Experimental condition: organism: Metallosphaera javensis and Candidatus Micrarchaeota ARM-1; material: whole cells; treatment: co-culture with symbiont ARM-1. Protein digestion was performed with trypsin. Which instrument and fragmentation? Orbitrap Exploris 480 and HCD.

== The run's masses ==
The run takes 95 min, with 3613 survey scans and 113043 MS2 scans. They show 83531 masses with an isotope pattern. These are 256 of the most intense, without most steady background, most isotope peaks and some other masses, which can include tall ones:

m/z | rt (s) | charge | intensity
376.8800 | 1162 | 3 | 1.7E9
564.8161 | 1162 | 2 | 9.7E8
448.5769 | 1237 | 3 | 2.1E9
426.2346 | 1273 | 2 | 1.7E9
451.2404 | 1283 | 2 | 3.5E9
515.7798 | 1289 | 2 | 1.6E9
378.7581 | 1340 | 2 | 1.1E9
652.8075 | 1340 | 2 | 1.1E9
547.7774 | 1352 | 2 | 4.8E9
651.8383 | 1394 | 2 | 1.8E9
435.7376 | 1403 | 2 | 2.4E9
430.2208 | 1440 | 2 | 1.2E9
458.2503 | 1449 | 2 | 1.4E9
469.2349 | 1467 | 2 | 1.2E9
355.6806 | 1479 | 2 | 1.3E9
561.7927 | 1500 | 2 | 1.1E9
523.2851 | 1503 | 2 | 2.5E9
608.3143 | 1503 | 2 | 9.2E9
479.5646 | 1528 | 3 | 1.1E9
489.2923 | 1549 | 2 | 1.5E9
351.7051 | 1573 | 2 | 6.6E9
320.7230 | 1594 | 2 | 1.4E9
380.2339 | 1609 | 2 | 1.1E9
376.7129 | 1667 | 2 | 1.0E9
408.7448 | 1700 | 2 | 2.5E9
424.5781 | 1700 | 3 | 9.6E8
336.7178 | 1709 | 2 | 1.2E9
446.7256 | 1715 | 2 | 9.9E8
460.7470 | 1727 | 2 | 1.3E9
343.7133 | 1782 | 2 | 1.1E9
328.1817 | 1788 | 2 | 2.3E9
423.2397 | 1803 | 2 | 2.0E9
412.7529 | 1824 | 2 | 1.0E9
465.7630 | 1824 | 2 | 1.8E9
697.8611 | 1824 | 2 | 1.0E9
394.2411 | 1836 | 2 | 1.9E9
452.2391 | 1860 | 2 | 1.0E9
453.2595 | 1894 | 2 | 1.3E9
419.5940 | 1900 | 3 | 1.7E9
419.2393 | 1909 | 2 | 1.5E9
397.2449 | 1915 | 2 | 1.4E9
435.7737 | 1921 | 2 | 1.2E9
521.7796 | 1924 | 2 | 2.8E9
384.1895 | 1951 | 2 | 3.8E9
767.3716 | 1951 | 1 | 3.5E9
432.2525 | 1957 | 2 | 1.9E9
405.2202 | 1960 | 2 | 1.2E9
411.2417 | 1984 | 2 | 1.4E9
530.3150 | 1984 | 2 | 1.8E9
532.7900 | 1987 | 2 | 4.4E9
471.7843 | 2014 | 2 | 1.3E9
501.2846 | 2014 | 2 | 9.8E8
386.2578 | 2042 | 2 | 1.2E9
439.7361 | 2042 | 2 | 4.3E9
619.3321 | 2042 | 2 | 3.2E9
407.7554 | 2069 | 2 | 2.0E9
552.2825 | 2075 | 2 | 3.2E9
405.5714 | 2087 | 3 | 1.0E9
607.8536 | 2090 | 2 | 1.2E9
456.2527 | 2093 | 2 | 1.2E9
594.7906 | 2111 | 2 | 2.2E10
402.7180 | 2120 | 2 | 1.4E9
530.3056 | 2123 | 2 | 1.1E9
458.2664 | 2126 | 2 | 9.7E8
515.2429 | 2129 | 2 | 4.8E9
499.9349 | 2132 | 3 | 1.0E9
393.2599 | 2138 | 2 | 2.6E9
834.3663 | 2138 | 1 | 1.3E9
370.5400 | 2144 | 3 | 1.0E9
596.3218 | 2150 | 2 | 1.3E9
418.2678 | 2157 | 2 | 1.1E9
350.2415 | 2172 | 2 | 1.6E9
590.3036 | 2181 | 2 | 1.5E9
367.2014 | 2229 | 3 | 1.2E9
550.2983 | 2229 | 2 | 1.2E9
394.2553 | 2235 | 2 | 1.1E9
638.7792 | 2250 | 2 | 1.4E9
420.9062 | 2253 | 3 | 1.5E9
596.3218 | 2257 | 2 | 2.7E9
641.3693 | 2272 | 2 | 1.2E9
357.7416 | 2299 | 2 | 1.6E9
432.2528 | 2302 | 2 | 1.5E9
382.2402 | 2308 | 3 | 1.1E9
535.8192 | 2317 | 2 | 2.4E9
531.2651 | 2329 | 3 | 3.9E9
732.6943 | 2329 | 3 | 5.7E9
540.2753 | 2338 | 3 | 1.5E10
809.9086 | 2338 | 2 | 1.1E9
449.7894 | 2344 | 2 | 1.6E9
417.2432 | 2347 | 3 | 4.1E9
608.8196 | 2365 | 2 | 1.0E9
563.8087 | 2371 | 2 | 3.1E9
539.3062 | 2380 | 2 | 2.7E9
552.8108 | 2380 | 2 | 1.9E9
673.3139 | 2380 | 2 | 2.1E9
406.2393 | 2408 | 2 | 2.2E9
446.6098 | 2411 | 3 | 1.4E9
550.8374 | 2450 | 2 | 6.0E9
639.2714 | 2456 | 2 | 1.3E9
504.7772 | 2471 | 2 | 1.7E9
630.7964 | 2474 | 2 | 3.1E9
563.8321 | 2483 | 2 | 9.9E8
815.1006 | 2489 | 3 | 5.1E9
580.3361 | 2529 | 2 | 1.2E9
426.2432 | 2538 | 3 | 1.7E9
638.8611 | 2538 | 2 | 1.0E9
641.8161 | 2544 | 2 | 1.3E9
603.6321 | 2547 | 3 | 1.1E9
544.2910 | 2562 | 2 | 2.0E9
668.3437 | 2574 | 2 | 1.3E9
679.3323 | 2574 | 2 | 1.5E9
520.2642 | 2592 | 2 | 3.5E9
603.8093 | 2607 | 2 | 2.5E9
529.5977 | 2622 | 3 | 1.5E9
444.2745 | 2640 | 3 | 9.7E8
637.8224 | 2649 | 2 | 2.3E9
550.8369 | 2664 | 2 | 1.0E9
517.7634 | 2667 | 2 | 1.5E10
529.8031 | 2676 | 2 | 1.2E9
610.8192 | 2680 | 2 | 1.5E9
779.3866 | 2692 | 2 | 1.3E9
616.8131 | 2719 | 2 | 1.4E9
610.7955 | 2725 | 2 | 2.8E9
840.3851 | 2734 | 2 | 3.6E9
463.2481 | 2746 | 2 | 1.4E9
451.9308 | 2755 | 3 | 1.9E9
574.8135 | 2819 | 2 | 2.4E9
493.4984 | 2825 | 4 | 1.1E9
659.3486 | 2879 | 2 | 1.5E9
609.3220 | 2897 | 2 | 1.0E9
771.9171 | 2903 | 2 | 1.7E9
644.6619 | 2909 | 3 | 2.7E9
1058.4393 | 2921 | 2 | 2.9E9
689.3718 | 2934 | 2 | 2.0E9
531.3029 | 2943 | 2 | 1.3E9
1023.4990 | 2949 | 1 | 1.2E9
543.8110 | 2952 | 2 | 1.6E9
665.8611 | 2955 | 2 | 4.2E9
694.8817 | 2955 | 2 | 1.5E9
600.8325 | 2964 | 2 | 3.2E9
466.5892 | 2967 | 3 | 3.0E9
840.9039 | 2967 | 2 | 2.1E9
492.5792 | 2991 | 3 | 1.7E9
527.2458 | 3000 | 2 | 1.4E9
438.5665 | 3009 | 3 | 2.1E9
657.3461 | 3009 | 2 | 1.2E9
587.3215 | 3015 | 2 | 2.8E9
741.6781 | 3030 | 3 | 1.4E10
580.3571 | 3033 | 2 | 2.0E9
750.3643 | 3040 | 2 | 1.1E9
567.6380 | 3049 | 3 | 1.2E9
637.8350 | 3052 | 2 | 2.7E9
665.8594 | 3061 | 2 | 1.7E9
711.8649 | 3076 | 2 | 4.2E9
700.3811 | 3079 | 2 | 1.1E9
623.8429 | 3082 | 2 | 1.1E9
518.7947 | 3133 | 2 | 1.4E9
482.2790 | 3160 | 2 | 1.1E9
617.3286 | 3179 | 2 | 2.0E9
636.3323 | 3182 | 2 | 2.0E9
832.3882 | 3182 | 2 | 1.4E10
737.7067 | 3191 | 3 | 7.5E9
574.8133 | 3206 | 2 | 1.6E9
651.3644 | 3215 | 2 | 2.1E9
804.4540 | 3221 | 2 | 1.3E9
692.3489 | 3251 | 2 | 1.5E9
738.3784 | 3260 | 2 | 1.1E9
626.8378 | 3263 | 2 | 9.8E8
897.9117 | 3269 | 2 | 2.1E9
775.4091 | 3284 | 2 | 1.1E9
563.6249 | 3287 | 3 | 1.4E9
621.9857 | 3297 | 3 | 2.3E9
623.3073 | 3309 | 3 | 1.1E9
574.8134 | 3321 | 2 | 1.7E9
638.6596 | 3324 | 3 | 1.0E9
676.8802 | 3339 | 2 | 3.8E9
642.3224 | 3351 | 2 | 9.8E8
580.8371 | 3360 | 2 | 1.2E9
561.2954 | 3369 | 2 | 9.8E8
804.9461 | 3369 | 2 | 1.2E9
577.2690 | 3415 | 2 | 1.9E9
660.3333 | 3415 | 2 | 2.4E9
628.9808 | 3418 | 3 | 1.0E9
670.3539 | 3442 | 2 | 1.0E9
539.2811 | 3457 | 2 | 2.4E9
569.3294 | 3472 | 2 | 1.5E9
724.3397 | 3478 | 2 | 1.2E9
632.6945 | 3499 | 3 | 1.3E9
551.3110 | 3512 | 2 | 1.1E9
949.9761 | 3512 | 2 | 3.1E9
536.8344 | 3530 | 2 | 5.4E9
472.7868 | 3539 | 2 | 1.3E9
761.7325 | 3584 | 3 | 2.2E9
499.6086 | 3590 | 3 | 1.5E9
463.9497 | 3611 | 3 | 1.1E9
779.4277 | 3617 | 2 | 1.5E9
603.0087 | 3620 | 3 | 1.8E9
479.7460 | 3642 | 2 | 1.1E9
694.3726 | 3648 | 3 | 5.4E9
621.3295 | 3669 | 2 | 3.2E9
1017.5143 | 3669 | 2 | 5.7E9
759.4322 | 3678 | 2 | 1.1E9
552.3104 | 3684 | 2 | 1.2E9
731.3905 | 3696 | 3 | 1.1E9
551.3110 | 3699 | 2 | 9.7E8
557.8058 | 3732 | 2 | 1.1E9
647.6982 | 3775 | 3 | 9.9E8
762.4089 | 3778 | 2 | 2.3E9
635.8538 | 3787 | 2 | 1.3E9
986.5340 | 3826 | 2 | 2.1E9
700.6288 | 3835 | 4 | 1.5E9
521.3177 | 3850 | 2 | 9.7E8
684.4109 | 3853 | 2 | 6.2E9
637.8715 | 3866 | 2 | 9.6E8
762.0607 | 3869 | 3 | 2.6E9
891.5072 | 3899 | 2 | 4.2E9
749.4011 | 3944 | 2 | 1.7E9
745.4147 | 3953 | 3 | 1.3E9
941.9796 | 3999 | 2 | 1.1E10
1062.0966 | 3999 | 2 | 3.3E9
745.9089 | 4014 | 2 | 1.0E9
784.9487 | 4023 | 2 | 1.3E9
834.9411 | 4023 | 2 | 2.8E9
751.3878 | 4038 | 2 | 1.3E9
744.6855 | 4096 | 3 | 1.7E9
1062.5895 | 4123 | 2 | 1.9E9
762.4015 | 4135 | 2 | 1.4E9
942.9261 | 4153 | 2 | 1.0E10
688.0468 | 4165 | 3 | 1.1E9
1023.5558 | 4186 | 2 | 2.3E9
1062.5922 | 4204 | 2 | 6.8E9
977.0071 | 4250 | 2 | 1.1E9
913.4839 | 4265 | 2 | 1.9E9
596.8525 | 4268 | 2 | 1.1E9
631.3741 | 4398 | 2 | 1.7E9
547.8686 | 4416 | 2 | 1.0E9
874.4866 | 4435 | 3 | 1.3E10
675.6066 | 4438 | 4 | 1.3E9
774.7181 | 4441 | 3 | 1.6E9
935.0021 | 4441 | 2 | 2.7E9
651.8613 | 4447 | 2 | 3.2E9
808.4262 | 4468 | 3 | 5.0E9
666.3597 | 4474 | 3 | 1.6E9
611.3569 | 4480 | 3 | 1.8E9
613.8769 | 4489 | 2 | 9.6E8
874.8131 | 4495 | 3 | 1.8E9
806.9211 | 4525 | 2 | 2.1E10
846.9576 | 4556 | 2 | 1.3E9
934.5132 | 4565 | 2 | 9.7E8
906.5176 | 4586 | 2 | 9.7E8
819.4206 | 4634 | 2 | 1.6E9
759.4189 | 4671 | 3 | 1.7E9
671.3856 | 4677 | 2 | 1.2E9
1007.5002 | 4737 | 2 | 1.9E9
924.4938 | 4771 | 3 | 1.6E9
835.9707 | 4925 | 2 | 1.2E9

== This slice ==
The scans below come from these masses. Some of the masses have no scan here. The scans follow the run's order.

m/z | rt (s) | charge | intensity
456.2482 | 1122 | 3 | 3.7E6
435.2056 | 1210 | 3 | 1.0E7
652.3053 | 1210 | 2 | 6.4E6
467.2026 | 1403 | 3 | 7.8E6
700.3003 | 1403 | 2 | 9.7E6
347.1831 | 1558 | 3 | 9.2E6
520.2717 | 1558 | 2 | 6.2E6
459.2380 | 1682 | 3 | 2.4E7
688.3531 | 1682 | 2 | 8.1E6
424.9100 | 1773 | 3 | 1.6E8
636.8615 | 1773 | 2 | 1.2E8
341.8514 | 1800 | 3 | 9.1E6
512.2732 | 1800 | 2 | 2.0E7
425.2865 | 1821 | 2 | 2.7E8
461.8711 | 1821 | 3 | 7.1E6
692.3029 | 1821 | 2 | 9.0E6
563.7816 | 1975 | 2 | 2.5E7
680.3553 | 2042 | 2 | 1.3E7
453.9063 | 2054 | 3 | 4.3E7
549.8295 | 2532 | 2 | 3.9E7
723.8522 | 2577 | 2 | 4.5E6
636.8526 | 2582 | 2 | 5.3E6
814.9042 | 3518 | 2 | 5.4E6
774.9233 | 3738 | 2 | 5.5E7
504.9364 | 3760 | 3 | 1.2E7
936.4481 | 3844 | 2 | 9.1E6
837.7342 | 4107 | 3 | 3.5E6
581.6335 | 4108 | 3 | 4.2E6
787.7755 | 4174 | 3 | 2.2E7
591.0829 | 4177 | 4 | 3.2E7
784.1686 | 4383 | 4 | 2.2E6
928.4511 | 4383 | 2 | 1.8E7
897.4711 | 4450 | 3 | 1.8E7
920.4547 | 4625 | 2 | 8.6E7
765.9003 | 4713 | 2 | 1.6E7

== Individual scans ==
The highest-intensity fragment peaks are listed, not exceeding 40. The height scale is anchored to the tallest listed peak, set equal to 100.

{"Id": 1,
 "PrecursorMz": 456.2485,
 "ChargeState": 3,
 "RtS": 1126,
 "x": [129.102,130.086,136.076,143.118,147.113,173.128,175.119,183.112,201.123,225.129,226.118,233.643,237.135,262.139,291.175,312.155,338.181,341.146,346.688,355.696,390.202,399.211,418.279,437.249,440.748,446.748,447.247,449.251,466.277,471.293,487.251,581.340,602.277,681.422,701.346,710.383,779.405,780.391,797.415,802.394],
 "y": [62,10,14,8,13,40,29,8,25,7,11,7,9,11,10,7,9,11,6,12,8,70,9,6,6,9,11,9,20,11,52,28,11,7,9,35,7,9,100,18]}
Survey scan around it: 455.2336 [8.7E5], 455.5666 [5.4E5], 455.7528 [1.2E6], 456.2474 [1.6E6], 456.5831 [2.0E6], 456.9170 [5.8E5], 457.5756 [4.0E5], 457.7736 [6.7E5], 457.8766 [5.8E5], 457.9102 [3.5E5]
Suggested sequence: KTVHVTVDPQDK (0.99)
Marked peaks: y(1)-H2O = 129.102; y(1)-NH3 = 130.086; y(1) = 147.113; b(4)-NH3++ = 225.129; b(4)++ = 233.643; y(2) = 262.139; internal-VDP = 312.155; internal-TVH = 338.181; internal-DPQ = 341.146; y(3) = 390.202; internal-TVHV = 437.249; b(8)++ = 440.748; b(4)-NH3 = 449.251; b(4) = 466.277; y(4) = 487.251; y(5) = 602.277; y(6) = 701.346; y(7) = 802.394

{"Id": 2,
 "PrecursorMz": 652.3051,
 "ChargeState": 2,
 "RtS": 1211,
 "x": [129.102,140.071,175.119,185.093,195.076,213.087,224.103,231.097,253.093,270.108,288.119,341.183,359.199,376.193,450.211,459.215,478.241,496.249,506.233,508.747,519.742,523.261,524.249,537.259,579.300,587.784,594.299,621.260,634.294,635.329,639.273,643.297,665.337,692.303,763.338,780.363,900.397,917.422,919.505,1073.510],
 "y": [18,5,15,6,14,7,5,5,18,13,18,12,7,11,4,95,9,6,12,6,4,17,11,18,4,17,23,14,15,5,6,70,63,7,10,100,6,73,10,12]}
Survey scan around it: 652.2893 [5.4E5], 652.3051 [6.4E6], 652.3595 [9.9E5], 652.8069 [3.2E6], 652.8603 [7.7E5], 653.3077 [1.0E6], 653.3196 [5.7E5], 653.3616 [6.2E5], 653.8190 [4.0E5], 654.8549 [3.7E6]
Suggested sequence: ETGVHDAAFSNR (0.99)
Marked peaks: y(1) = 175.119; b(2)-H2O = 213.087; b(2) = 231.097; internal-HD = 253.093; b(3)-H2O = 270.108; b(3) = 288.119; y(3) = 376.193; y(8)-H2O++ = 450.211; y(8)++ = 459.215; a(5) = 496.249; b(5)-H2O = 506.233; y(9)++ = 508.747; y(4) = 523.261; b(5) = 524.249; y(10)++ = 537.259; y(11)++ = 587.784; y(5) = 594.299; b(6)-H2O = 621.260; b(6) = 639.273; p-H2O++ = 643.297; y(6) = 665.337; b(7)-H2O = 692.303; b(8)-H2O = 763.338; y(7) = 780.363; y(8)-NH3 = 900.397; y(8) = 917.422; y(10) = 1073.510

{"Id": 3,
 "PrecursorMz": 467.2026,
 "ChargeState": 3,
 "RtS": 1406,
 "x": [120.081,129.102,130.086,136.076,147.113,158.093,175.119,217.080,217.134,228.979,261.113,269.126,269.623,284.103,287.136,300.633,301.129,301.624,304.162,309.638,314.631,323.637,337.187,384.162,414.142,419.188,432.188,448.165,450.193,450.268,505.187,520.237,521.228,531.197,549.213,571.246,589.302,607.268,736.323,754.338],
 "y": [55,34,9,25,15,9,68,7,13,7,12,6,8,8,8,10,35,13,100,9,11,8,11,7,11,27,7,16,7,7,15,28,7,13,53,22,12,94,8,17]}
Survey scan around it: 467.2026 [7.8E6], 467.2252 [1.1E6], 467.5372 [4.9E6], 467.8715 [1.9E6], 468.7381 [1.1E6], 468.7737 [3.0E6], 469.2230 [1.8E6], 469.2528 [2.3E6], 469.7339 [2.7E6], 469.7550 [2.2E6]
Suggested sequence: YHM(+15.99)TPFSTDER (0.99)
Marked peaks: Imm-F = 120.081; Imm-Y = 136.076; y(1)-NH3 = 158.093; y(1) = 175.119; internal-TD = 217.080; y(2)-NH3 = 287.136; b(2) = 301.129; y(2) = 304.162; b(5)-H2O++ = 314.631; b(5)++ = 323.637; y(3) = 419.188; b(3) = 448.165; y(4) = 520.237; b(4)-H2O = 531.197; b(4) = 549.213; y(5) = 607.268; y(6)-H2O = 736.323; y(6) = 754.338

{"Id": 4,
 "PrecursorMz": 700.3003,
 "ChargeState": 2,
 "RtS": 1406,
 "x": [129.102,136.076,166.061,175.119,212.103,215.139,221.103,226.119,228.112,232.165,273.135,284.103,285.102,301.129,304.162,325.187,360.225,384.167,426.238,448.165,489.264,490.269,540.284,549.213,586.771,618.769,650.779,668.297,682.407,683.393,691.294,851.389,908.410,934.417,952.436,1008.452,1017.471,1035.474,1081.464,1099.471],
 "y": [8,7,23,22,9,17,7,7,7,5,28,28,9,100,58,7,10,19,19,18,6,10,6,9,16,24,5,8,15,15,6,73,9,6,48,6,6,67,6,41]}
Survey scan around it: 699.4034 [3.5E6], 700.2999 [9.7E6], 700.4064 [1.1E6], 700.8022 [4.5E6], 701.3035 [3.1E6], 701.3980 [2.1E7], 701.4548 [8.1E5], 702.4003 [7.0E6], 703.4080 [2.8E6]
Same neutral mass as scan 3, at another charge and at about the same time. The peaks in common include scan 3's b(2), b(3), b(4), y(1) and y(2).
Suggested sequence: YHM(+15.99)TPFSTDER (0.99)
Marked peaks: Imm-Y = 136.076; y(1) = 175.119; a(2) = 273.135; internal-HM(+15.99) = 285.102; b(2) = 301.129; y(2) = 304.162; b(3)-CH4SO = 384.167; b(3) = 448.165; b(4) = 549.213; y(10)-CH4SO++ = 586.771; y(10)++ = 618.769; p-CH4SO++ = 668.297; p-H2O++ = 691.294; y(7) = 851.389; y(8)-H2O = 934.417; y(8) = 952.436; y(9)-CH4SO = 1035.474; y(9)-H2O = 1081.464; y(9) = 1099.471

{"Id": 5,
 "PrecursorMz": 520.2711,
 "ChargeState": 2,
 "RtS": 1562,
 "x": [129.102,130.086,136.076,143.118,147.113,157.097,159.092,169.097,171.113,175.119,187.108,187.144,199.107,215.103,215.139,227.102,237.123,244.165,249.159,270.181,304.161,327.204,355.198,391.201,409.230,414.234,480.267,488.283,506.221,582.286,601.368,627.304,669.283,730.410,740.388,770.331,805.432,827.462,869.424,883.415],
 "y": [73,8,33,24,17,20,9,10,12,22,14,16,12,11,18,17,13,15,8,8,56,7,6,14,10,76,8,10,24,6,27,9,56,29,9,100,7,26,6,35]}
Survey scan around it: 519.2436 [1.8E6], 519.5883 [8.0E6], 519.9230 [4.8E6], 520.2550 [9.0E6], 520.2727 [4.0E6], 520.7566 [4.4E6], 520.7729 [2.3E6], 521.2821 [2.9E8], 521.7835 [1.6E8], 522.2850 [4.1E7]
Suggested sequence: GLELM(+15.99)APHR (0.90)
Marked peaks: a(2) = 143.118; b(2) = 171.113; y(1) = 175.119; y(3) = 409.230; y(4) = 480.267; y(5) = 627.304; y(6) = 740.388; y(7)-CH4SO = 805.432; y(7) = 869.424
Looks chimeric with: GVITYSDER/2 at m/z 520.25, with b(2) = 157.097; b(3) = 270.181; y(2) = 304.161; y(4) = 506.221; y(5) = 669.283; y(6) = 770.331; y(7) = 883.415

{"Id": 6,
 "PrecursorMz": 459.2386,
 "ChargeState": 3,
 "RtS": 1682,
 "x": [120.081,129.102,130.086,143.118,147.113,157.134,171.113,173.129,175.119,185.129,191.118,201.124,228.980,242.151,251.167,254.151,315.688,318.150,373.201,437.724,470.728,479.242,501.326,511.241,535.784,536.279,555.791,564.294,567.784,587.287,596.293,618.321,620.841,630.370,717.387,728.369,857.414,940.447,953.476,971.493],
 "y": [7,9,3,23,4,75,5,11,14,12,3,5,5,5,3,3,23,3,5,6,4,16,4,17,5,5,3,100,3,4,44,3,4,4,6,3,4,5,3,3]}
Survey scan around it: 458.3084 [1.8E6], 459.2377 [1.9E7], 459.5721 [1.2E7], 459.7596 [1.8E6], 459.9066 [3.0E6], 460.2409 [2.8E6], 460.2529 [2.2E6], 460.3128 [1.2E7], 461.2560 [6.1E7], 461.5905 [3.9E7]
Suggested sequence: AIGIM(+15.99)EDEGLRR (0.99)
Marked peaks: internal-IG-CO = 143.118; a(2) = 157.134; internal-IG = 171.113; y(1) = 175.119; b(2) = 185.129; b(3) = 242.151; y(4)++ = 251.167; y(5)++ = 315.688; internal-GIM(+15.99) = 318.150; y(6)++ = 373.201; y(7)++ = 437.724; y(8)-CH4SO++ = 479.242; y(4) = 501.326; y(8)++ = 511.241; y(9)-CH4SO++ = 535.784; y(10)-CH4SO++ = 564.294; y(9)++ = 567.784; y(10)-H2O++ = 587.287; y(10)++ = 596.293; y(5) = 630.370; y(6)-NH3 = 728.369; y(7)-NH3 = 857.414

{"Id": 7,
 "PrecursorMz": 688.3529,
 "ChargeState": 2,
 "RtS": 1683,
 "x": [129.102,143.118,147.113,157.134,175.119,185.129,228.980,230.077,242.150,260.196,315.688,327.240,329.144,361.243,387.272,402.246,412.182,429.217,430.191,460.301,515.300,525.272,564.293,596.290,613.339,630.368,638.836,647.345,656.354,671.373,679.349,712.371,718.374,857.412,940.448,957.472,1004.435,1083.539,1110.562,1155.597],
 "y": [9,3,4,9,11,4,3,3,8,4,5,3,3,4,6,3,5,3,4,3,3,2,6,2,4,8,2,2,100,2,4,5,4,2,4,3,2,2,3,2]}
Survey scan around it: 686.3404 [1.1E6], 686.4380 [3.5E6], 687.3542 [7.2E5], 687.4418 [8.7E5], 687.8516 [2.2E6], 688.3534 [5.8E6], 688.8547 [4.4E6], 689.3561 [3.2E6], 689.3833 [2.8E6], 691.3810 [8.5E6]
The same neutral mass as scan 6, at another charge and at about the same time. Shared peaks include scan 6's b(2), b(3), y(1), y(5) and y(10)++.
Suggested sequence: AIGIM(+15.99)EDEGLRR (0.90)
Marked peaks: a(2) = 157.134; y(1) = 175.119; b(2) = 185.129; b(3) = 242.150; y(10)-CH4SO++ = 564.293; y(10)++ = 596.290; y(5)-NH3 = 613.339; y(5) = 630.368; p-CH4SO++ = 656.354; p-H2O++ = 679.349; y(7)-NH3 = 857.412; y(8)-CH4SO = 957.472

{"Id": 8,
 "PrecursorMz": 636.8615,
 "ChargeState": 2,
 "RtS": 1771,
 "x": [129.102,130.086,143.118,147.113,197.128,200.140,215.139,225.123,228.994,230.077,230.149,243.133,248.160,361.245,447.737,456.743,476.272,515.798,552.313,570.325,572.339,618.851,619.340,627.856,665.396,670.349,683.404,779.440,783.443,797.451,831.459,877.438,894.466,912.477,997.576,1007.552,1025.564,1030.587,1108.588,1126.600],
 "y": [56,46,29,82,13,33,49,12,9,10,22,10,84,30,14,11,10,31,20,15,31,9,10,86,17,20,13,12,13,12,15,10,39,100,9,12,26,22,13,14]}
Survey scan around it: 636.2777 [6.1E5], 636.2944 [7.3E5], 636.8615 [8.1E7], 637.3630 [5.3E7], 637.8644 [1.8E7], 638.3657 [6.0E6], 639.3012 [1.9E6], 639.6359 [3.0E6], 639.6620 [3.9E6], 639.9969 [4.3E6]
Suggested sequence: ELGK(+14.02)QLNDLTK (0.85); another sequence or form (0.15)
Marked peaks: y(1)-H2O = 129.102; y(1)-NH3 = 130.086; y(1) = 147.113; internal-GK(+14.02) = 200.140; a(2) = 215.139; b(2)-H2O = 225.123; internal-ND = 230.077; y(2)-H2O = 230.149; b(2) = 243.133; y(2) = 248.160; y(3) = 361.245; b(8)-H2O++ = 447.737; b(8)++ = 456.743; y(4) = 476.272; y(9)++ = 515.798; b(5)-H2O = 552.313; b(5) = 570.325; y(10)++ = 572.339; p-H2O++ = 627.856; b(6)-H2O = 665.396; b(6) = 683.404; b(7)-H2O = 779.440; b(7) = 797.451; y(7) = 831.459; b(8)-H2O = 894.466; b(8) = 912.477; b(9)-H2O = 1007.552; b(9) = 1025.564; y(9) = 1030.587; b(10) = 1126.600

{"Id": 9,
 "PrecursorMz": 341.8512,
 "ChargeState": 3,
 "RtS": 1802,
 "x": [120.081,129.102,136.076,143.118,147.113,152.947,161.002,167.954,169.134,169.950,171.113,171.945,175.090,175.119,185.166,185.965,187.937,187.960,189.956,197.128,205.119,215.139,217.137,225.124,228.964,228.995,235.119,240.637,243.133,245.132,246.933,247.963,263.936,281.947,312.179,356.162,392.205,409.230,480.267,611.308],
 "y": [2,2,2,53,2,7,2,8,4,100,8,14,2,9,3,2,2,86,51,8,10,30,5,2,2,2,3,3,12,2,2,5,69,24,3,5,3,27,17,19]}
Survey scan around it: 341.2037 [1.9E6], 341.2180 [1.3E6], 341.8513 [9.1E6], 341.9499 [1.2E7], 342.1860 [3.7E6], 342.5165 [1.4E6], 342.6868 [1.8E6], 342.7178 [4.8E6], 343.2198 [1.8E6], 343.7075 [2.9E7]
Relative to scan 5, the neutral mass is about 16.00 Da lighter. Shared peaks include that scan's b(2), y(1), y(3) and y(4). Moved by the same mass: that scan's y(5) to 611.308.
Suggested sequence: GLELMAPHR (0.99)
Marked peaks: a(2) = 143.118; b(2) = 171.113; y(1) = 175.119; y(3)++ = 205.119; y(4)++ = 240.637; y(2) = 312.179; y(3)-NH3 = 392.205; y(3) = 409.230; y(4) = 480.267; y(5) = 611.308

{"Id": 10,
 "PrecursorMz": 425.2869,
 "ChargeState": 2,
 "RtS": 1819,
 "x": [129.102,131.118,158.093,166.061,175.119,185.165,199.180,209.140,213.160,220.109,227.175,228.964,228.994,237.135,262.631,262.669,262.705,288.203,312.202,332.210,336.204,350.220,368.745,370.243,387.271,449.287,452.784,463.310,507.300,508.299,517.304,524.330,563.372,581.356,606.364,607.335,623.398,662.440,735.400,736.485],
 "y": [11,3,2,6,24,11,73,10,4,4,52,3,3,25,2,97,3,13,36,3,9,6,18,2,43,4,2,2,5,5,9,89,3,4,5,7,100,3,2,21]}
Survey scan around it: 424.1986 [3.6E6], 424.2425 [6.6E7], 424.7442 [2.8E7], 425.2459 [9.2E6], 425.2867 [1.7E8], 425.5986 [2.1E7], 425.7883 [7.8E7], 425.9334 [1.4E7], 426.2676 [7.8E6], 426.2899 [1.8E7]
Suggested sequence: LLVHVLR (0.99)
Marked peaks: y(1)-NH3 = 158.093; y(1) = 175.119; internal-LV-CO = 185.165; a(2) = 199.180; internal-VH-CO = 209.140; internal-LV = 213.160; b(2) = 227.175; internal-VH = 237.135; y(4)++ = 262.669; y(2) = 288.203; y(5)++ = 312.202; internal-VHV = 336.204; internal-LVH = 350.220; y(6)++ = 368.745; y(3)-NH3 = 370.243; y(3) = 387.271; internal-LVHV = 449.287; y(4)-NH3 = 507.300; y(4) = 524.330; y(5) = 623.398; y(6) = 736.485

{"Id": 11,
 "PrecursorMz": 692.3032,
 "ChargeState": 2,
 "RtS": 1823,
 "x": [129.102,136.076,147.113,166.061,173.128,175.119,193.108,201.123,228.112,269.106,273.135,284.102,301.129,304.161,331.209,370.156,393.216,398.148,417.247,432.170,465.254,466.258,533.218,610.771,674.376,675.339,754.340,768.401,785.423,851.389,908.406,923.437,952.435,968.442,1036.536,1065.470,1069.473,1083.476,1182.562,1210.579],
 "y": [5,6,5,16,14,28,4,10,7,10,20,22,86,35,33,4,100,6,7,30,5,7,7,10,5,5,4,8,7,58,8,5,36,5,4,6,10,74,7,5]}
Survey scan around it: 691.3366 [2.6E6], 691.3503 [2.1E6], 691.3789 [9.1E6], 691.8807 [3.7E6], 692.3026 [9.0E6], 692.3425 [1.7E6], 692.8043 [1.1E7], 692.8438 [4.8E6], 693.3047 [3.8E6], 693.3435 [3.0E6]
Against scan 3, this peptide measures about 15.99 Da lighter. The peaks in common include scan 3's b(2), y(1), y(2) and y(6). Moved by the same mass: scan 3's b(3) to 432.170, b(4) to 533.218.
Suggested sequence: YHMTPFSTDER (0.99)
Marked peaks: Imm-Y = 136.076; y(1) = 175.119; internal-HM = 269.106; a(2) = 273.135; b(2) = 301.129; y(2) = 304.161; internal-HMT = 370.156; b(3) = 432.170; b(4) = 533.218; y(10)++ = 610.771; y(6) = 754.340; y(7) = 851.389; y(8) = 952.435; y(9)-H2O = 1065.470; y(9) = 1083.476

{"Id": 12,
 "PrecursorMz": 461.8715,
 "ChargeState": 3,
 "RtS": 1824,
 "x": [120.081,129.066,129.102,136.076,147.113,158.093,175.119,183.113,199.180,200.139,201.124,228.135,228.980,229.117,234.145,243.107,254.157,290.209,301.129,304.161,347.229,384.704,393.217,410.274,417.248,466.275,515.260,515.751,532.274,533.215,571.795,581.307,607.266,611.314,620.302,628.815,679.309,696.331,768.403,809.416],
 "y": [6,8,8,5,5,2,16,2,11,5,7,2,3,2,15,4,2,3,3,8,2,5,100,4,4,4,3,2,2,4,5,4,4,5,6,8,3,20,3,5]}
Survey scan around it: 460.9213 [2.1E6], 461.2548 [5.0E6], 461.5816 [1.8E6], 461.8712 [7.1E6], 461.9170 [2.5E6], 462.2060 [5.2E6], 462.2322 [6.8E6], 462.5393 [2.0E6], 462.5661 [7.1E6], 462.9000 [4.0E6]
Same neutral mass as scan 11, at another charge and at about the same time. The peaks in common include scan 11's b(2), b(4), y(1) and y(2).
Suggested sequence: YHMTPFSTDER (0.99)
Marked peaks: Imm-F = 120.081; Imm-Y = 136.076; y(1)-NH3 = 158.093; y(1) = 175.119; b(2) = 301.129; y(2) = 304.161; b(4) = 533.215; y(5) = 607.266

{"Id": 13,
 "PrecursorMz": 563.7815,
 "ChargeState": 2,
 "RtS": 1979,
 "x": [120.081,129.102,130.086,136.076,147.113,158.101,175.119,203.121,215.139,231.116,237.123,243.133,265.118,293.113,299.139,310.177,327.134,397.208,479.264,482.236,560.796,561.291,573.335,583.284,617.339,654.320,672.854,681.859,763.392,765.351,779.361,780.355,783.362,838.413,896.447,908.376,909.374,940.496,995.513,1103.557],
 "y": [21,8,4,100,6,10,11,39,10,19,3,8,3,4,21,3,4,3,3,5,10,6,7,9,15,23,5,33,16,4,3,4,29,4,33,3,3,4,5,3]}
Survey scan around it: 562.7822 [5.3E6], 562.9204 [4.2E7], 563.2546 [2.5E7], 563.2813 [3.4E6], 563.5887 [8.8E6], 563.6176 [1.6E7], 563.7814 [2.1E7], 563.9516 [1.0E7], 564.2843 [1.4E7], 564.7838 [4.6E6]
Suggested sequence: MVIEATGYSR (0.99)
Marked peaks: Imm-Y = 136.076; y(1) = 175.119; a(2) = 203.121; internal-IE-CO = 215.139; b(2) = 231.116; internal-IE = 243.133; y(4) = 482.236; y(5) = 583.284; y(6) = 654.320; y(7)-H2O = 765.351; y(7) = 783.362; y(8) = 896.447; y(9) = 995.513

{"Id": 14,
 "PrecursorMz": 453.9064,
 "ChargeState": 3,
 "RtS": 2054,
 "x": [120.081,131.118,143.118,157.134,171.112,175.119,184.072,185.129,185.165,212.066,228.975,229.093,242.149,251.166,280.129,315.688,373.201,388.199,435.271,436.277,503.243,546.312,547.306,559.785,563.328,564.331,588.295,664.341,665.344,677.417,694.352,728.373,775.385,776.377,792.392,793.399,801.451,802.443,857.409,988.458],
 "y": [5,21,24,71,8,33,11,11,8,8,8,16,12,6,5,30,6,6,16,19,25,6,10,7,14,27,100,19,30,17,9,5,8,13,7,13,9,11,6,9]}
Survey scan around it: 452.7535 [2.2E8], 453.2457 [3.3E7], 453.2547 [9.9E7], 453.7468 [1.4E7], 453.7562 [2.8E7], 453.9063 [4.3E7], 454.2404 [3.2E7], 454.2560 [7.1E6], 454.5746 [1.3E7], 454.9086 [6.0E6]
Compared with scan 7, this peptide measures about 15.99 Da lighter. Recurring here: that scan's b(2), b(3) and y(1). Moved by the same mass, divided by the ion's charge: that scan's y(10)++ to 588.295.
Suggested sequence: AIGIMEDEGLRR (0.99)
Marked peaks: internal-IG-CO = 143.118; a(2) = 157.134; internal-IG = 171.112; y(1) = 175.119; b(2) = 185.129; b(3) = 242.149; y(4)++ = 251.166; y(5)++ = 315.688; y(6)++ = 373.201; y(8)++ = 503.243; y(9)++ = 559.785; y(10)++ = 588.295; y(6)-NH3 = 728.373; y(7)-NH3 = 857.409; y(8)-NH3 = 988.458

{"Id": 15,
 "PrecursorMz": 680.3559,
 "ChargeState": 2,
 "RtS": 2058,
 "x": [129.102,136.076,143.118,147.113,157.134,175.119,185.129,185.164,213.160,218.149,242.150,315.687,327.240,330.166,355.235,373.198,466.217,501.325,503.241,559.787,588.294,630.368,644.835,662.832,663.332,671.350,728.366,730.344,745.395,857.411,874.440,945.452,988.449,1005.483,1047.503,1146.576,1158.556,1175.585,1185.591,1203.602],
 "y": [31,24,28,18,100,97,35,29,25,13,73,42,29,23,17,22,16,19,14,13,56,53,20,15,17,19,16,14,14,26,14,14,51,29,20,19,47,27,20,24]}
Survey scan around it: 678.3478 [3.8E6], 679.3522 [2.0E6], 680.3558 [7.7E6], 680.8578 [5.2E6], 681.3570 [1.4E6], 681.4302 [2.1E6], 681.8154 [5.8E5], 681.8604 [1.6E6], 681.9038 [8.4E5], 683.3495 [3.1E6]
The same neutral mass as scan 14, in a different charge state and at about the same time. Recurring here: that scan's b(2), b(3), y(1), y(6)++, y(8)++, y(9)++ and y(10)++.
Suggested sequence: AIGIMEDEGLRR (0.99)
Marked peaks: a(2) = 157.134; y(1) = 175.119; b(2) = 185.129; b(3) = 242.150; a(4) = 327.240; b(4) = 355.235; y(6)++ = 373.198; y(4) = 501.325; y(8)++ = 503.241; y(9)++ = 559.787; y(10)++ = 588.294; y(5) = 630.368; y(11)++ = 644.835; p-H2O++ = 671.350; y(6)-NH3 = 728.366; b(7) = 730.344; y(6) = 745.395; y(7)-NH3 = 857.411; y(7) = 874.440; y(8)-NH3 = 988.449; y(8) = 1005.483; y(10)-NH3 = 1158.556; y(10) = 1175.585; b(11) = 1185.591

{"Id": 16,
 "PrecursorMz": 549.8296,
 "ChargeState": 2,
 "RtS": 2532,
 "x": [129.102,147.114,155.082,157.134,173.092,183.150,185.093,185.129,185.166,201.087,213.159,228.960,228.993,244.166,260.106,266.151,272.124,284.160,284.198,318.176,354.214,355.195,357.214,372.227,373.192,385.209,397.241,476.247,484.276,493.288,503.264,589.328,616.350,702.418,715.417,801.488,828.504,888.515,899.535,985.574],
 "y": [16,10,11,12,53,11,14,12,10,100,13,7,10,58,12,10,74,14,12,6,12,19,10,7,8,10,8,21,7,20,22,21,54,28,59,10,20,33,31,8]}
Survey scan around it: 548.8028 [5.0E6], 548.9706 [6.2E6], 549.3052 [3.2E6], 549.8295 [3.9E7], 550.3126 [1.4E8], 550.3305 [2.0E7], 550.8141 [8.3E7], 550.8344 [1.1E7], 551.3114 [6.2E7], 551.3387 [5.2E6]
Suggested sequence: LPSVLISAGNK (0.99)
Marked peaks: y(1)-H2O = 129.102; y(1) = 147.114; a(2) = 183.150; internal-PSV-H2O = 266.151; internal-PSV = 284.160; y(3) = 318.176; b(4) = 397.241; y(5) = 476.247; y(10)-H2O++ = 484.276; y(10)++ = 493.288; y(6) = 589.328; y(7) = 702.418; y(8) = 801.488; y(9) = 888.515; y(10) = 985.574

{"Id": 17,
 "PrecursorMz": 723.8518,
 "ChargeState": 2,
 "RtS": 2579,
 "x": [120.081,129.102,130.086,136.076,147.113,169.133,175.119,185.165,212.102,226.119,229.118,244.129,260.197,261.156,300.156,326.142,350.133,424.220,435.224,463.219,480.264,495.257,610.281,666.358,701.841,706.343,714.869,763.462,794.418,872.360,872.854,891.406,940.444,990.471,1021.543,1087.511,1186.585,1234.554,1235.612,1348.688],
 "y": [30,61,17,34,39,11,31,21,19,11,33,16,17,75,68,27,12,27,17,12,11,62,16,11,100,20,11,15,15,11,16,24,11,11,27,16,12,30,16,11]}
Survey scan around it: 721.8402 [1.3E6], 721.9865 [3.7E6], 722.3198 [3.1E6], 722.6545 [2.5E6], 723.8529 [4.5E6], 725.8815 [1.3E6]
Suggested sequence: VLDEVEITEEDR (0.90)
Marked peaks: y(1) = 175.119; a(2) = 185.165; y(7) = 891.406; y(8) = 990.471; y(10) = 1234.554

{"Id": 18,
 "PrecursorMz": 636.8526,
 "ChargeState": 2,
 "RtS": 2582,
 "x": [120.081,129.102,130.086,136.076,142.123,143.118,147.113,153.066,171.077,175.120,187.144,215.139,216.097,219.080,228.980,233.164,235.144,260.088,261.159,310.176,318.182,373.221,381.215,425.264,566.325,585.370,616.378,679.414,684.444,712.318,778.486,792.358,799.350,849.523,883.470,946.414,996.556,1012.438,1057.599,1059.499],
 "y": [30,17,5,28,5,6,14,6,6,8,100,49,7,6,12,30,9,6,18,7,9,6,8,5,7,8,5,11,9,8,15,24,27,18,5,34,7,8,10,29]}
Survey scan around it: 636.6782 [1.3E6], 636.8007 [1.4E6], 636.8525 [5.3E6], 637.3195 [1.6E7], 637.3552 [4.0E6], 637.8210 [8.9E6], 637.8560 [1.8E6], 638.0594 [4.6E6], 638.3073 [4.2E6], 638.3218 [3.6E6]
Suggested sequence: SQADAAILAVSAR (0.25); PEKMQVLGSRK (0.05); another sequence or form (0.70)
More than one sequence is compatible with the scan.
Marked peaks (top candidate): y(1) = 175.120; b(2) = 216.097; y(6) = 616.378; y(11) = 1057.599

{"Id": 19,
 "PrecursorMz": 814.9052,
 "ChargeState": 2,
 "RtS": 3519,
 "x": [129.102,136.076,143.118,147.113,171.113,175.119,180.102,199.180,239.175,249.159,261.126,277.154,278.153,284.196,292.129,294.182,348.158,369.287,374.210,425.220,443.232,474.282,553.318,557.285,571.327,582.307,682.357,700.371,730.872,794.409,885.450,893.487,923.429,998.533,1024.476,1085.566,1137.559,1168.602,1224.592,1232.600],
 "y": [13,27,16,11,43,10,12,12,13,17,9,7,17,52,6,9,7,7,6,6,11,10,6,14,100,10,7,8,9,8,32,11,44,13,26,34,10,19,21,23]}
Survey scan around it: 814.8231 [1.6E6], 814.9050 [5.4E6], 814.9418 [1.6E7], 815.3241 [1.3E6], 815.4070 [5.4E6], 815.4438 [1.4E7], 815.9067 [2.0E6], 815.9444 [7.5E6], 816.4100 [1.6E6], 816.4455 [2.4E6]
Suggested sequence: LYQSLTPEDLYMR (0.99)
Marked peaks: Imm-Y = 136.076; y(1) = 175.119; a(2) = 249.159; b(2) = 277.154; y(4) = 582.307; y(7) = 923.429; y(8) = 1024.476; y(9) = 1137.559; y(10) = 1224.592
Looks chimeric with: VALIM(+15.99)SLANEPPVMK/2 at m/z 814.94, with y(1) = 147.113; b(2) = 171.113; y(2) = 278.153; b(3) = 284.196; y(5) = 571.327; y(6) = 700.371; y(8) = 885.450; y(9) = 998.533; y(10) = 1085.566; y(11) = 1232.600

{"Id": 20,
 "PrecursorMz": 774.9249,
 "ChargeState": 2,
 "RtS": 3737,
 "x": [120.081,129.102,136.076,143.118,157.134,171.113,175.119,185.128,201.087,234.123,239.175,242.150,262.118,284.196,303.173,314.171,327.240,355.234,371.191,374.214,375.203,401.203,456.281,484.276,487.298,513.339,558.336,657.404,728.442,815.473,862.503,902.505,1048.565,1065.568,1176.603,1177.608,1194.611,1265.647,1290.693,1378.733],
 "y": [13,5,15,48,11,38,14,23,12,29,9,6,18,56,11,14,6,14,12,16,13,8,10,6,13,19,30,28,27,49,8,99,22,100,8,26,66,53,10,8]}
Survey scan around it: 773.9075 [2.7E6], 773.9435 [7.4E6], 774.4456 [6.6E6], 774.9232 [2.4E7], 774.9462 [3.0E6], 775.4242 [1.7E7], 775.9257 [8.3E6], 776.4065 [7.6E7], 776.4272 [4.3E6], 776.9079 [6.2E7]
Suggested sequence: GILAEYSSAVALAGGR(+14.02) (0.50); another sequence or form (0.50)
Marked peaks: Imm-Y = 136.076; a(2) = 143.118; internal-LA-CO = 157.134; b(2) = 171.113; internal-LA = 185.128; internal-AE = 201.087; internal-AVA = 242.150; b(3) = 284.196; internal-LAE = 314.171; a(4) = 327.240; b(4) = 355.234; y(4) = 374.214; a(5) = 456.281; b(5) = 484.276; y(5) = 487.298; y(6) = 558.336; y(7) = 657.404; y(8) = 728.442; y(9) = 815.473; y(10) = 902.505; y(11) = 1065.568; y(12)-H2O = 1176.603; y(12) = 1194.611; y(13) = 1265.647; y(14) = 1378.733

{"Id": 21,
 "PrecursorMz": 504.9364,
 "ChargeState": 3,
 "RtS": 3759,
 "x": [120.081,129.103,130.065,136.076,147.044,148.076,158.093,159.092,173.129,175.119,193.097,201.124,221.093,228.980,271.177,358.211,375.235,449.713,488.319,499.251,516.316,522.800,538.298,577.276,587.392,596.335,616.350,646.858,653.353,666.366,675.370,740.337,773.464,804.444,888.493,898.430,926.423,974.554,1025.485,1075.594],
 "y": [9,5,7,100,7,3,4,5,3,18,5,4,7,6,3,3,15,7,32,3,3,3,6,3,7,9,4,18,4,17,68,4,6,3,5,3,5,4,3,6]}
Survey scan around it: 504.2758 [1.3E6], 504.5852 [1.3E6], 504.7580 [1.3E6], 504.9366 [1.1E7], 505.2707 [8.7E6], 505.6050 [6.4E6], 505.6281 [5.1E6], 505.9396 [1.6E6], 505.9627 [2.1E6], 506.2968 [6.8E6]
Suggested sequence: YGTFRDWVLSLR (0.99)
Marked peaks: Imm-F = 120.081; Imm-Y = 136.076; y(1)-NH3 = 158.093; Imm-W = 159.092; internal-LS-CO = 173.129; y(1) = 175.119; a(2) = 193.097; internal-LS = 201.124; b(2) = 221.093; y(2)-NH3 = 271.177; y(3)-NH3 = 358.211; y(3) = 375.235; y(4) = 488.319; y(8)++ = 522.800; y(5) = 587.392; y(9)++ = 596.335; y(10)++ = 646.858; y(11)-H2O++ = 666.366; y(11)++ = 675.370; b(6) = 740.337; y(6) = 773.464; y(7) = 888.493; b(7) = 926.423; b(8) = 1025.485

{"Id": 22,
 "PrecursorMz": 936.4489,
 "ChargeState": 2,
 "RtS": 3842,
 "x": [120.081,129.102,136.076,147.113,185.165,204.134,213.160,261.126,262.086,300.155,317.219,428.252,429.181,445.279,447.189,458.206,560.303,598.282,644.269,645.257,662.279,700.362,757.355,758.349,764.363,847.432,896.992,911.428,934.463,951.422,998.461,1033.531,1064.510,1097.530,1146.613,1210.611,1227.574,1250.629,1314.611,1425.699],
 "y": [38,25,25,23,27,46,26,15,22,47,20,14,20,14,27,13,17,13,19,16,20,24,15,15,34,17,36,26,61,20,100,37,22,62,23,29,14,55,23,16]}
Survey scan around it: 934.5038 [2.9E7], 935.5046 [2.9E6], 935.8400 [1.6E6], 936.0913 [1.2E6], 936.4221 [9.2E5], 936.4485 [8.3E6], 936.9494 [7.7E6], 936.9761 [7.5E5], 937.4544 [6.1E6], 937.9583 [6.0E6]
Suggested sequence: ADLM(+15.99)NTLVSFGM(+15.99)DQIGK (0.99)
Marked peaks: Imm-F = 120.081; y(1)-H2O = 129.102; y(1) = 147.113; internal-LV-CO = 185.165; y(2) = 204.134; internal-LV = 213.160; internal-LM(+15.99) = 261.126; internal-M(+15.99)N = 262.086; b(3) = 300.155; y(3) = 317.219; y(4)-NH3 = 428.252; b(4)-H2O = 429.181; y(4) = 445.279; b(4) = 447.189; y(5) = 560.303; b(6)-CH4SO = 598.282; b(6)-H2O = 644.269; b(6)-NH3 = 645.257; b(6) = 662.279; y(7)-CH4SO = 700.362; b(7)-H2O = 757.355; y(7) = 764.363; y(8)-CH4SO = 847.432; y(8) = 911.428; y(9)-CH4SO = 934.463; y(9) = 998.461; y(10)-CH4SO = 1033.531; y(10) = 1097.530; y(11)-CH4SO = 1146.613; y(11) = 1210.611; y(13) = 1425.699

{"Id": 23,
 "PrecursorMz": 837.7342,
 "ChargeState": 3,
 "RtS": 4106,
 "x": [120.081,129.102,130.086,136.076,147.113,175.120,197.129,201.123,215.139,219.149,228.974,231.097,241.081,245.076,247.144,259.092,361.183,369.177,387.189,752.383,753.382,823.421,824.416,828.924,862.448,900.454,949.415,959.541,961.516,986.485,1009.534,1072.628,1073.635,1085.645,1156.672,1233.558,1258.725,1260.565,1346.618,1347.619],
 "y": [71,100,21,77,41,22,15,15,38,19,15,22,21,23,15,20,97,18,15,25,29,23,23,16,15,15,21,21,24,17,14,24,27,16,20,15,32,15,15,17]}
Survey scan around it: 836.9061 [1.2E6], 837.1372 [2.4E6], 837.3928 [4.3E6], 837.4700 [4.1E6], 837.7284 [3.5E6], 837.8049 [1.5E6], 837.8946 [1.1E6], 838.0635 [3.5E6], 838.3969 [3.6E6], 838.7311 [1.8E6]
Suggested sequence: EEGIDKIFMVSGTDYASFIEEK with an M+3 precursor (0.90)
Marked peaks: Imm-F = 120.081; y(1)-H2O = 129.102; y(1)-NH3 = 130.086; Imm-Y = 136.076; y(1) = 147.113; a(2) = 231.097; b(2)-H2O = 241.081; b(2) = 259.092; y(3)-H2O = 387.189; y(6) = 752.383; y(6) M+1 = 753.382; y(7) = 823.421; y(8) = 986.485; y(12) = 1346.618; y(12) M+1 = 1347.619

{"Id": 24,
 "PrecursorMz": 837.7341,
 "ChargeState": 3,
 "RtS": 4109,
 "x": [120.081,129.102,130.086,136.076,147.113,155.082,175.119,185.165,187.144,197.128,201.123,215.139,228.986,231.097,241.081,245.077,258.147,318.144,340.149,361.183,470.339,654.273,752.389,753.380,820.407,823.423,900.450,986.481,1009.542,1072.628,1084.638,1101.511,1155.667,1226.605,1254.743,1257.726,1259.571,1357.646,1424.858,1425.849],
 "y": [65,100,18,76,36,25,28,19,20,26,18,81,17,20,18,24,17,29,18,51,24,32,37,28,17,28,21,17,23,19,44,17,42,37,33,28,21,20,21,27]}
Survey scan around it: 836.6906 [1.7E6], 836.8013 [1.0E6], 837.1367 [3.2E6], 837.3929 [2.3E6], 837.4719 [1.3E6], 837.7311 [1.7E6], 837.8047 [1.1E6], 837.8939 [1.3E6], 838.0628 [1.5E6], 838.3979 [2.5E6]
Suggested sequence: EEGIDKIFMVSGTDYASFIEEK with an M+3 precursor (0.90)
Marked peaks: Imm-F = 120.081; y(1)-H2O = 129.102; y(1)-NH3 = 130.086; Imm-Y = 136.076; y(1) = 147.113; a(2) = 231.097; b(2)-H2O = 241.081; y(2)-H2O = 258.147; y(6) = 752.389; y(7) = 823.423; y(8) = 986.481; y(9) = 1101.511; y(11) = 1259.571

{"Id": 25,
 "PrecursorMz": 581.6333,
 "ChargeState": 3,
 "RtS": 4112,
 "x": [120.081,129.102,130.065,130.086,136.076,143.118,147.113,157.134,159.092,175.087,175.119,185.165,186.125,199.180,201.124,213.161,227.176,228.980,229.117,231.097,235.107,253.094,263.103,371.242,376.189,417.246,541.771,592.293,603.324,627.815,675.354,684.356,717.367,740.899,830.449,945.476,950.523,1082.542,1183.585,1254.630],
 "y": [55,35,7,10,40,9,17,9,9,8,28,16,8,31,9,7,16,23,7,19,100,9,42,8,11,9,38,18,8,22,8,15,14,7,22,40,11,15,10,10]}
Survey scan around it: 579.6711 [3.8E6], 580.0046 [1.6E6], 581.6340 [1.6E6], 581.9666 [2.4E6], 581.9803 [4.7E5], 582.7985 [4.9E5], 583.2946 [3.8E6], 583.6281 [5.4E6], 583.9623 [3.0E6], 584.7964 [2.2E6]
Suggested sequence: DFLIATHDLNWIER (0.99)
Marked peaks: Imm-F = 120.081; Imm-W = 159.092; y(1) = 175.119; internal-LI-CO = 199.180; internal-DL-CO = 201.124; internal-LI = 227.176; internal-DL = 229.117; a(2) = 235.107; internal-HD = 253.094; b(2) = 263.103; b(3) = 376.189; y(3) = 417.246; y(8)++ = 541.771; y(9)++ = 592.293; y(4) = 603.324; y(10)++ = 627.815; y(11)-H2O++ = 675.354; y(11)++ = 684.356; y(5) = 717.367; y(12)++ = 740.899; y(6) = 830.449; y(7) = 945.476; y(8) = 1082.542; y(9) = 1183.585; y(10) = 1254.630

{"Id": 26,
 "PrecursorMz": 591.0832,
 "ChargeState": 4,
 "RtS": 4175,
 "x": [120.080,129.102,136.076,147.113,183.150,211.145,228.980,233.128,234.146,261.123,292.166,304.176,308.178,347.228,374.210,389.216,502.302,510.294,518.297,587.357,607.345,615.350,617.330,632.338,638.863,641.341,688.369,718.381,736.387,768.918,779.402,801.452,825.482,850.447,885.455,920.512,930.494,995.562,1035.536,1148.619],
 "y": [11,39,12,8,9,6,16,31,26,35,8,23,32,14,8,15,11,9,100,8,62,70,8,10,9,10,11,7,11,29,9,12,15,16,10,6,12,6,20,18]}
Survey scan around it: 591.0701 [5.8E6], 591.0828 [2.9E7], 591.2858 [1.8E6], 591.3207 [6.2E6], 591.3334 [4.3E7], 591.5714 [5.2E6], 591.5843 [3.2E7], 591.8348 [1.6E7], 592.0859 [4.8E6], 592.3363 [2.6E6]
Suggested sequence: no peptide assigned

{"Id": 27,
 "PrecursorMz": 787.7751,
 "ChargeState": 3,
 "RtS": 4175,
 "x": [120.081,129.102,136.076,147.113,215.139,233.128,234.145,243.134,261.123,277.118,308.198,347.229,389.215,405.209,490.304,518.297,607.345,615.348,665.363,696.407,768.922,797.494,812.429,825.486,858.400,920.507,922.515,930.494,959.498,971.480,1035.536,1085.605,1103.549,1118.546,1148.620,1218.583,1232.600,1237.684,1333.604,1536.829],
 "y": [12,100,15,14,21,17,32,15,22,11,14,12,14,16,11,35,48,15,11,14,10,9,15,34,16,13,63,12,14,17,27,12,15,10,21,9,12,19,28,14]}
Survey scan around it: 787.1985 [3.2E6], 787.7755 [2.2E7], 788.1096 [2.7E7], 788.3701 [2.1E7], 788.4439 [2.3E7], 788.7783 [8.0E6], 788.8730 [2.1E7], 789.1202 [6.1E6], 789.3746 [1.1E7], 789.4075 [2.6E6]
Suggested sequence: unidentified

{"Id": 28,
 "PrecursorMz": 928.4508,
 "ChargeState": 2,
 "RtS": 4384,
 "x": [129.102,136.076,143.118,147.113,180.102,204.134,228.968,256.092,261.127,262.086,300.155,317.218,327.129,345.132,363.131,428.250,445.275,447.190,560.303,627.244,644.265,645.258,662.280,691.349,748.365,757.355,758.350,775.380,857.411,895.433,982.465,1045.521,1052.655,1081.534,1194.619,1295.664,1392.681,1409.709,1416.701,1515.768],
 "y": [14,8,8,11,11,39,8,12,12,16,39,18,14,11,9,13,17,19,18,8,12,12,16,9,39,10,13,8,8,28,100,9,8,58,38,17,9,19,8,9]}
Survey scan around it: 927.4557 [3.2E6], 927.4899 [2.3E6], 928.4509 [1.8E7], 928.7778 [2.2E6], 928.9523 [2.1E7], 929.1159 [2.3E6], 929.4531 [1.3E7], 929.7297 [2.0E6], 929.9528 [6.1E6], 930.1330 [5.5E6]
Compared with scan 22, this peptide measures about 16.00 Da lighter. The peaks in common include that scan's b(3), b(4), b(6), y(1), y(2), y(3), y(4) and y(5). Moved by the same mass: that scan's y(7) to 748.365, y(8) to 895.433, y(9) to 982.465, y(10) to 1081.534, y(11) to 1194.619.
Suggested sequence: ADLM(+15.99)NTLVSFGMDQIGK (0.99)
Marked peaks: y(1)-H2O = 129.102; y(1) = 147.113; y(2) = 204.134; internal-LM(+15.99) = 261.127; internal-M(+15.99)N = 262.086; b(3) = 300.155; y(3) = 317.218; internal-M(+15.99)NT = 363.131; y(4)-NH3 = 428.250; y(4) = 445.275; b(4) = 447.190; y(5) = 560.303; b(6)-H2O = 644.265; b(6)-NH3 = 645.258; b(6) = 662.280; y(6) = 691.349; y(7) = 748.365; b(7)-H2O = 757.355; b(8)-NH3 = 857.411; y(8) = 895.433; y(9) = 982.465; y(10) = 1081.534; y(11) = 1194.619; y(12) = 1295.664; y(13)-NH3 = 1392.681; y(13) = 1409.709

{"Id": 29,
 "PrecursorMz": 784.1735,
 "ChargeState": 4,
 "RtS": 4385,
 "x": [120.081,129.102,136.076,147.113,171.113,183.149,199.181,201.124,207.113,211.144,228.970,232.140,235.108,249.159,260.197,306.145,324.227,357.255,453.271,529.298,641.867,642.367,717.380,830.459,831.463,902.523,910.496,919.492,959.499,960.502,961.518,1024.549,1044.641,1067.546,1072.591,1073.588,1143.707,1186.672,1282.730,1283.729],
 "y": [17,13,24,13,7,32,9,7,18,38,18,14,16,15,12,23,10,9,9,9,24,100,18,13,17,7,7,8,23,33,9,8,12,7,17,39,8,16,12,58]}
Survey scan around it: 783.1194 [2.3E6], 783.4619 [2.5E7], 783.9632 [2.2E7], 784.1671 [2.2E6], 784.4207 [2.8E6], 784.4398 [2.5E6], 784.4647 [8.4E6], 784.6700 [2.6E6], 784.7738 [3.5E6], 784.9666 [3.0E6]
Suggested sequence: not identified

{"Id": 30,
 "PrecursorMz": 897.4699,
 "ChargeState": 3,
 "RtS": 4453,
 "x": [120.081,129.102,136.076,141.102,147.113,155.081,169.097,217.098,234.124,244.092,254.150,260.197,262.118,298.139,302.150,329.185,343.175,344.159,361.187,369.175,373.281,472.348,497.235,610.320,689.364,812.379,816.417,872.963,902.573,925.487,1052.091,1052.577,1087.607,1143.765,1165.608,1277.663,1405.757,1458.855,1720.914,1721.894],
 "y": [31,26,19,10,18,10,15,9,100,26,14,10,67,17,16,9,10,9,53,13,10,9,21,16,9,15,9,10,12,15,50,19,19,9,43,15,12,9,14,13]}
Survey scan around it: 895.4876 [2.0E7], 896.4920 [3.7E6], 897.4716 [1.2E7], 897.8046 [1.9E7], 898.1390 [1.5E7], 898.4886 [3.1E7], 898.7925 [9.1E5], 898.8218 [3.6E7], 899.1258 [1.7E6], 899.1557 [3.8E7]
Suggested sequence: NFVPAEAQISDIKFDDELGEVLIK (0.90)
Marked peaks: Imm-F = 120.081; y(1)-H2O = 129.102; internal-PA-CO = 141.102; y(1) = 147.113; internal-PA = 169.097; a(2) = 234.124; y(2) = 260.197; b(2) = 262.118; internal-PAE = 298.139; internal-QIS = 329.185; b(3)-H2O = 343.175; b(3)-NH3 = 344.159; b(3) = 361.187; internal-PAEA = 369.175; y(3) = 373.281; y(4) = 472.348; internal-PAEAQ = 497.235; internal-PAEAQI = 610.320; y(21)++ = 1165.608; y(11) = 1277.663; y(12) = 1405.757; y(15) = 1720.914

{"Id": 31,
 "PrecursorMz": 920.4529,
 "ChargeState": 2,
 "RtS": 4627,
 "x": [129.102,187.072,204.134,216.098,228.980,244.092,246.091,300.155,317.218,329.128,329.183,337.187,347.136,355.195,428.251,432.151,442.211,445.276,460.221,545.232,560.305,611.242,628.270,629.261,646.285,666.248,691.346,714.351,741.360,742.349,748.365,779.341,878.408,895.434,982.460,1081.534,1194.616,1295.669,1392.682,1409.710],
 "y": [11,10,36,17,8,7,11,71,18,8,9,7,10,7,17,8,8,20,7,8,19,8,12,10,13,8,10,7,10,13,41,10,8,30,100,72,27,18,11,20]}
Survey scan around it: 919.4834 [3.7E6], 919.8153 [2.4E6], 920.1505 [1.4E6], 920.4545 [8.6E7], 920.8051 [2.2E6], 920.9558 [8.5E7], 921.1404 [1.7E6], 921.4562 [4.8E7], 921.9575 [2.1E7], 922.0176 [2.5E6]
Against scan 28, this peptide measures about 16.00 Da lighter. Recurring here: that scan's y(6), y(7), y(8), y(9), y(10), y(11), y(12) and y(13). Shifted by that mass: that scan's b(6) to 646.285.
Suggested sequence: ADLMNTLVSFGMDQIGK (0.99)
Marked peaks: y(1)-H2O = 129.102; b(2) = 187.072; y(2) = 204.134; internal-NT = 216.098; internal-DQ = 244.092; internal-MN = 246.091; b(3) = 300.155; y(3) = 317.218; internal-MNT-H2O = 329.128; internal-NTL = 329.183; internal-MNT = 347.136; y(4)-NH3 = 428.251; y(4) = 445.276; internal-LMNT = 460.221; y(5) = 560.305; b(6)-H2O = 628.270; b(6)-NH3 = 629.261; b(6) = 646.285; y(6) = 691.346; b(7)-H2O = 741.360; b(7)-NH3 = 742.349; y(7) = 748.365; y(8)-NH3 = 878.408; y(8) = 895.434; y(9) = 982.460; y(10) = 1081.534; y(11) = 1194.616; y(12) = 1295.669; y(13)-NH3 = 1392.682; y(13) = 1409.710

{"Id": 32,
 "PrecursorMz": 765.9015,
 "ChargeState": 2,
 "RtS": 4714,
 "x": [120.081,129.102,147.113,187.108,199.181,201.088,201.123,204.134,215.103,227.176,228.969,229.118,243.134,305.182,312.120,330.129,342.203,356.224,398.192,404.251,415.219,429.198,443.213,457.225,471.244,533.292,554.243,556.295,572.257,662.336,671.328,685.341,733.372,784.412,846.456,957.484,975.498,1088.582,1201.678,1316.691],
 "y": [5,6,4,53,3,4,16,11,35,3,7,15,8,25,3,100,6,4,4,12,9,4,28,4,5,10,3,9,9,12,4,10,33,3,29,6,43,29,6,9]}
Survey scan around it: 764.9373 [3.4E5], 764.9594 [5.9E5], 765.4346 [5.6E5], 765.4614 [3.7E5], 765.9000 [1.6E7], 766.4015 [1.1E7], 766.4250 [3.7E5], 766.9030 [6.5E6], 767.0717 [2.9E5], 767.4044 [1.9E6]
Suggested sequence: DVDLLEIAEEVTGK (0.99)
Marked peaks: y(1)-H2O = 129.102; y(1) = 147.113; a(2) = 187.108; internal-LL-CO = 199.181; internal-AE = 201.088; internal-VT = 201.123; y(2) = 204.134; b(2) = 215.103; internal-LL = 227.176; internal-DL = 229.118; internal-LE = 243.134; y(3) = 305.182; b(3)-H2O = 312.120; b(3) = 330.129; internal-DLL = 342.203; y(4) = 404.251; y(8)-NH3++ = 415.219; internal-AEEV = 429.198; b(4) = 443.213; internal-DLLE = 471.244; y(5) = 533.292; b(5) = 556.295; y(6) = 662.336; b(6) = 685.341; y(7) = 733.372; y(8) = 846.456; y(9)-H2O = 957.484; y(9) = 975.498; y(10) = 1088.582; y(12) = 1316.691

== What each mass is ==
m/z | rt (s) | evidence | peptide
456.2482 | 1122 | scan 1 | KTVHVTVDPQDK
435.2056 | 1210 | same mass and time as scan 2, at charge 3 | ETGVHDAAFSNR
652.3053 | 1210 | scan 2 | ETGVHDAAFSNR
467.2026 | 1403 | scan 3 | YHM(+15.99)TPFSTDER
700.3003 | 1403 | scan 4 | YHM(+15.99)TPFSTDER
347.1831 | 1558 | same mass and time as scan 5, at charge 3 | GLELM(+15.99)APHR
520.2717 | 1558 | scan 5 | GLELM(+15.99)APHR
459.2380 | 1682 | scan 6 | AIGIM(+15.99)EDEGLRR
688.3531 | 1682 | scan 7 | AIGIM(+15.99)EDEGLRR
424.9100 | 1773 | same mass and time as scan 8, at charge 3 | ELGK(+14.02)QLNDLTK
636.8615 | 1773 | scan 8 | ELGK(+14.02)QLNDLTK
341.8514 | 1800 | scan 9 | GLELMAPHR
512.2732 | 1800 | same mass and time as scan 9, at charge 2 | GLELMAPHR
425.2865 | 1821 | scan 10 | LLVHVLR
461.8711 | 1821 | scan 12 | YHMTPFSTDER
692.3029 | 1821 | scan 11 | YHMTPFSTDER
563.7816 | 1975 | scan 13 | MVIEATGYSR
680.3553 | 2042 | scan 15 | AIGIMEDEGLRR
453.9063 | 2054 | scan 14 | AIGIMEDEGLRR
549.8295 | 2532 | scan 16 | LPSVLISAGNK
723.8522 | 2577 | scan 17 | VLDEVEITEEDR
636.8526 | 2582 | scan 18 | SQADAAILAVSAR (only a guess)
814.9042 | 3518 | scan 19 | LYQSLTPEDLYMR
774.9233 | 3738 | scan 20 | GILAEYSSAVALAGGR(+14.02) (uncertain)
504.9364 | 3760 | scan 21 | YGTFRDWVLSLR
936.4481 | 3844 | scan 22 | ADLM(+15.99)NTLVSFGM(+15.99)DQIGK
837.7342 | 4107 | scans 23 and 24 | EEGIDKIFMVSGTDYASFIEEK with an M+3 precursor
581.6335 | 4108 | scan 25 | DFLIATHDLNWIER
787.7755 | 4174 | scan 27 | unlabelled
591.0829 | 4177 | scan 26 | unlabelled
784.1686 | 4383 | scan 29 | unlabelled
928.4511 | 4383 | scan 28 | ADLM(+15.99)NTLVSFGMDQIGK
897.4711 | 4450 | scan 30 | NFVPAEAQISDIKFDDELGEVLIK
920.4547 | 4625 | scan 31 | ADLMNTLVSFGMDQIGK
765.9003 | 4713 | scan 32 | DVDLLEIAEEVTGK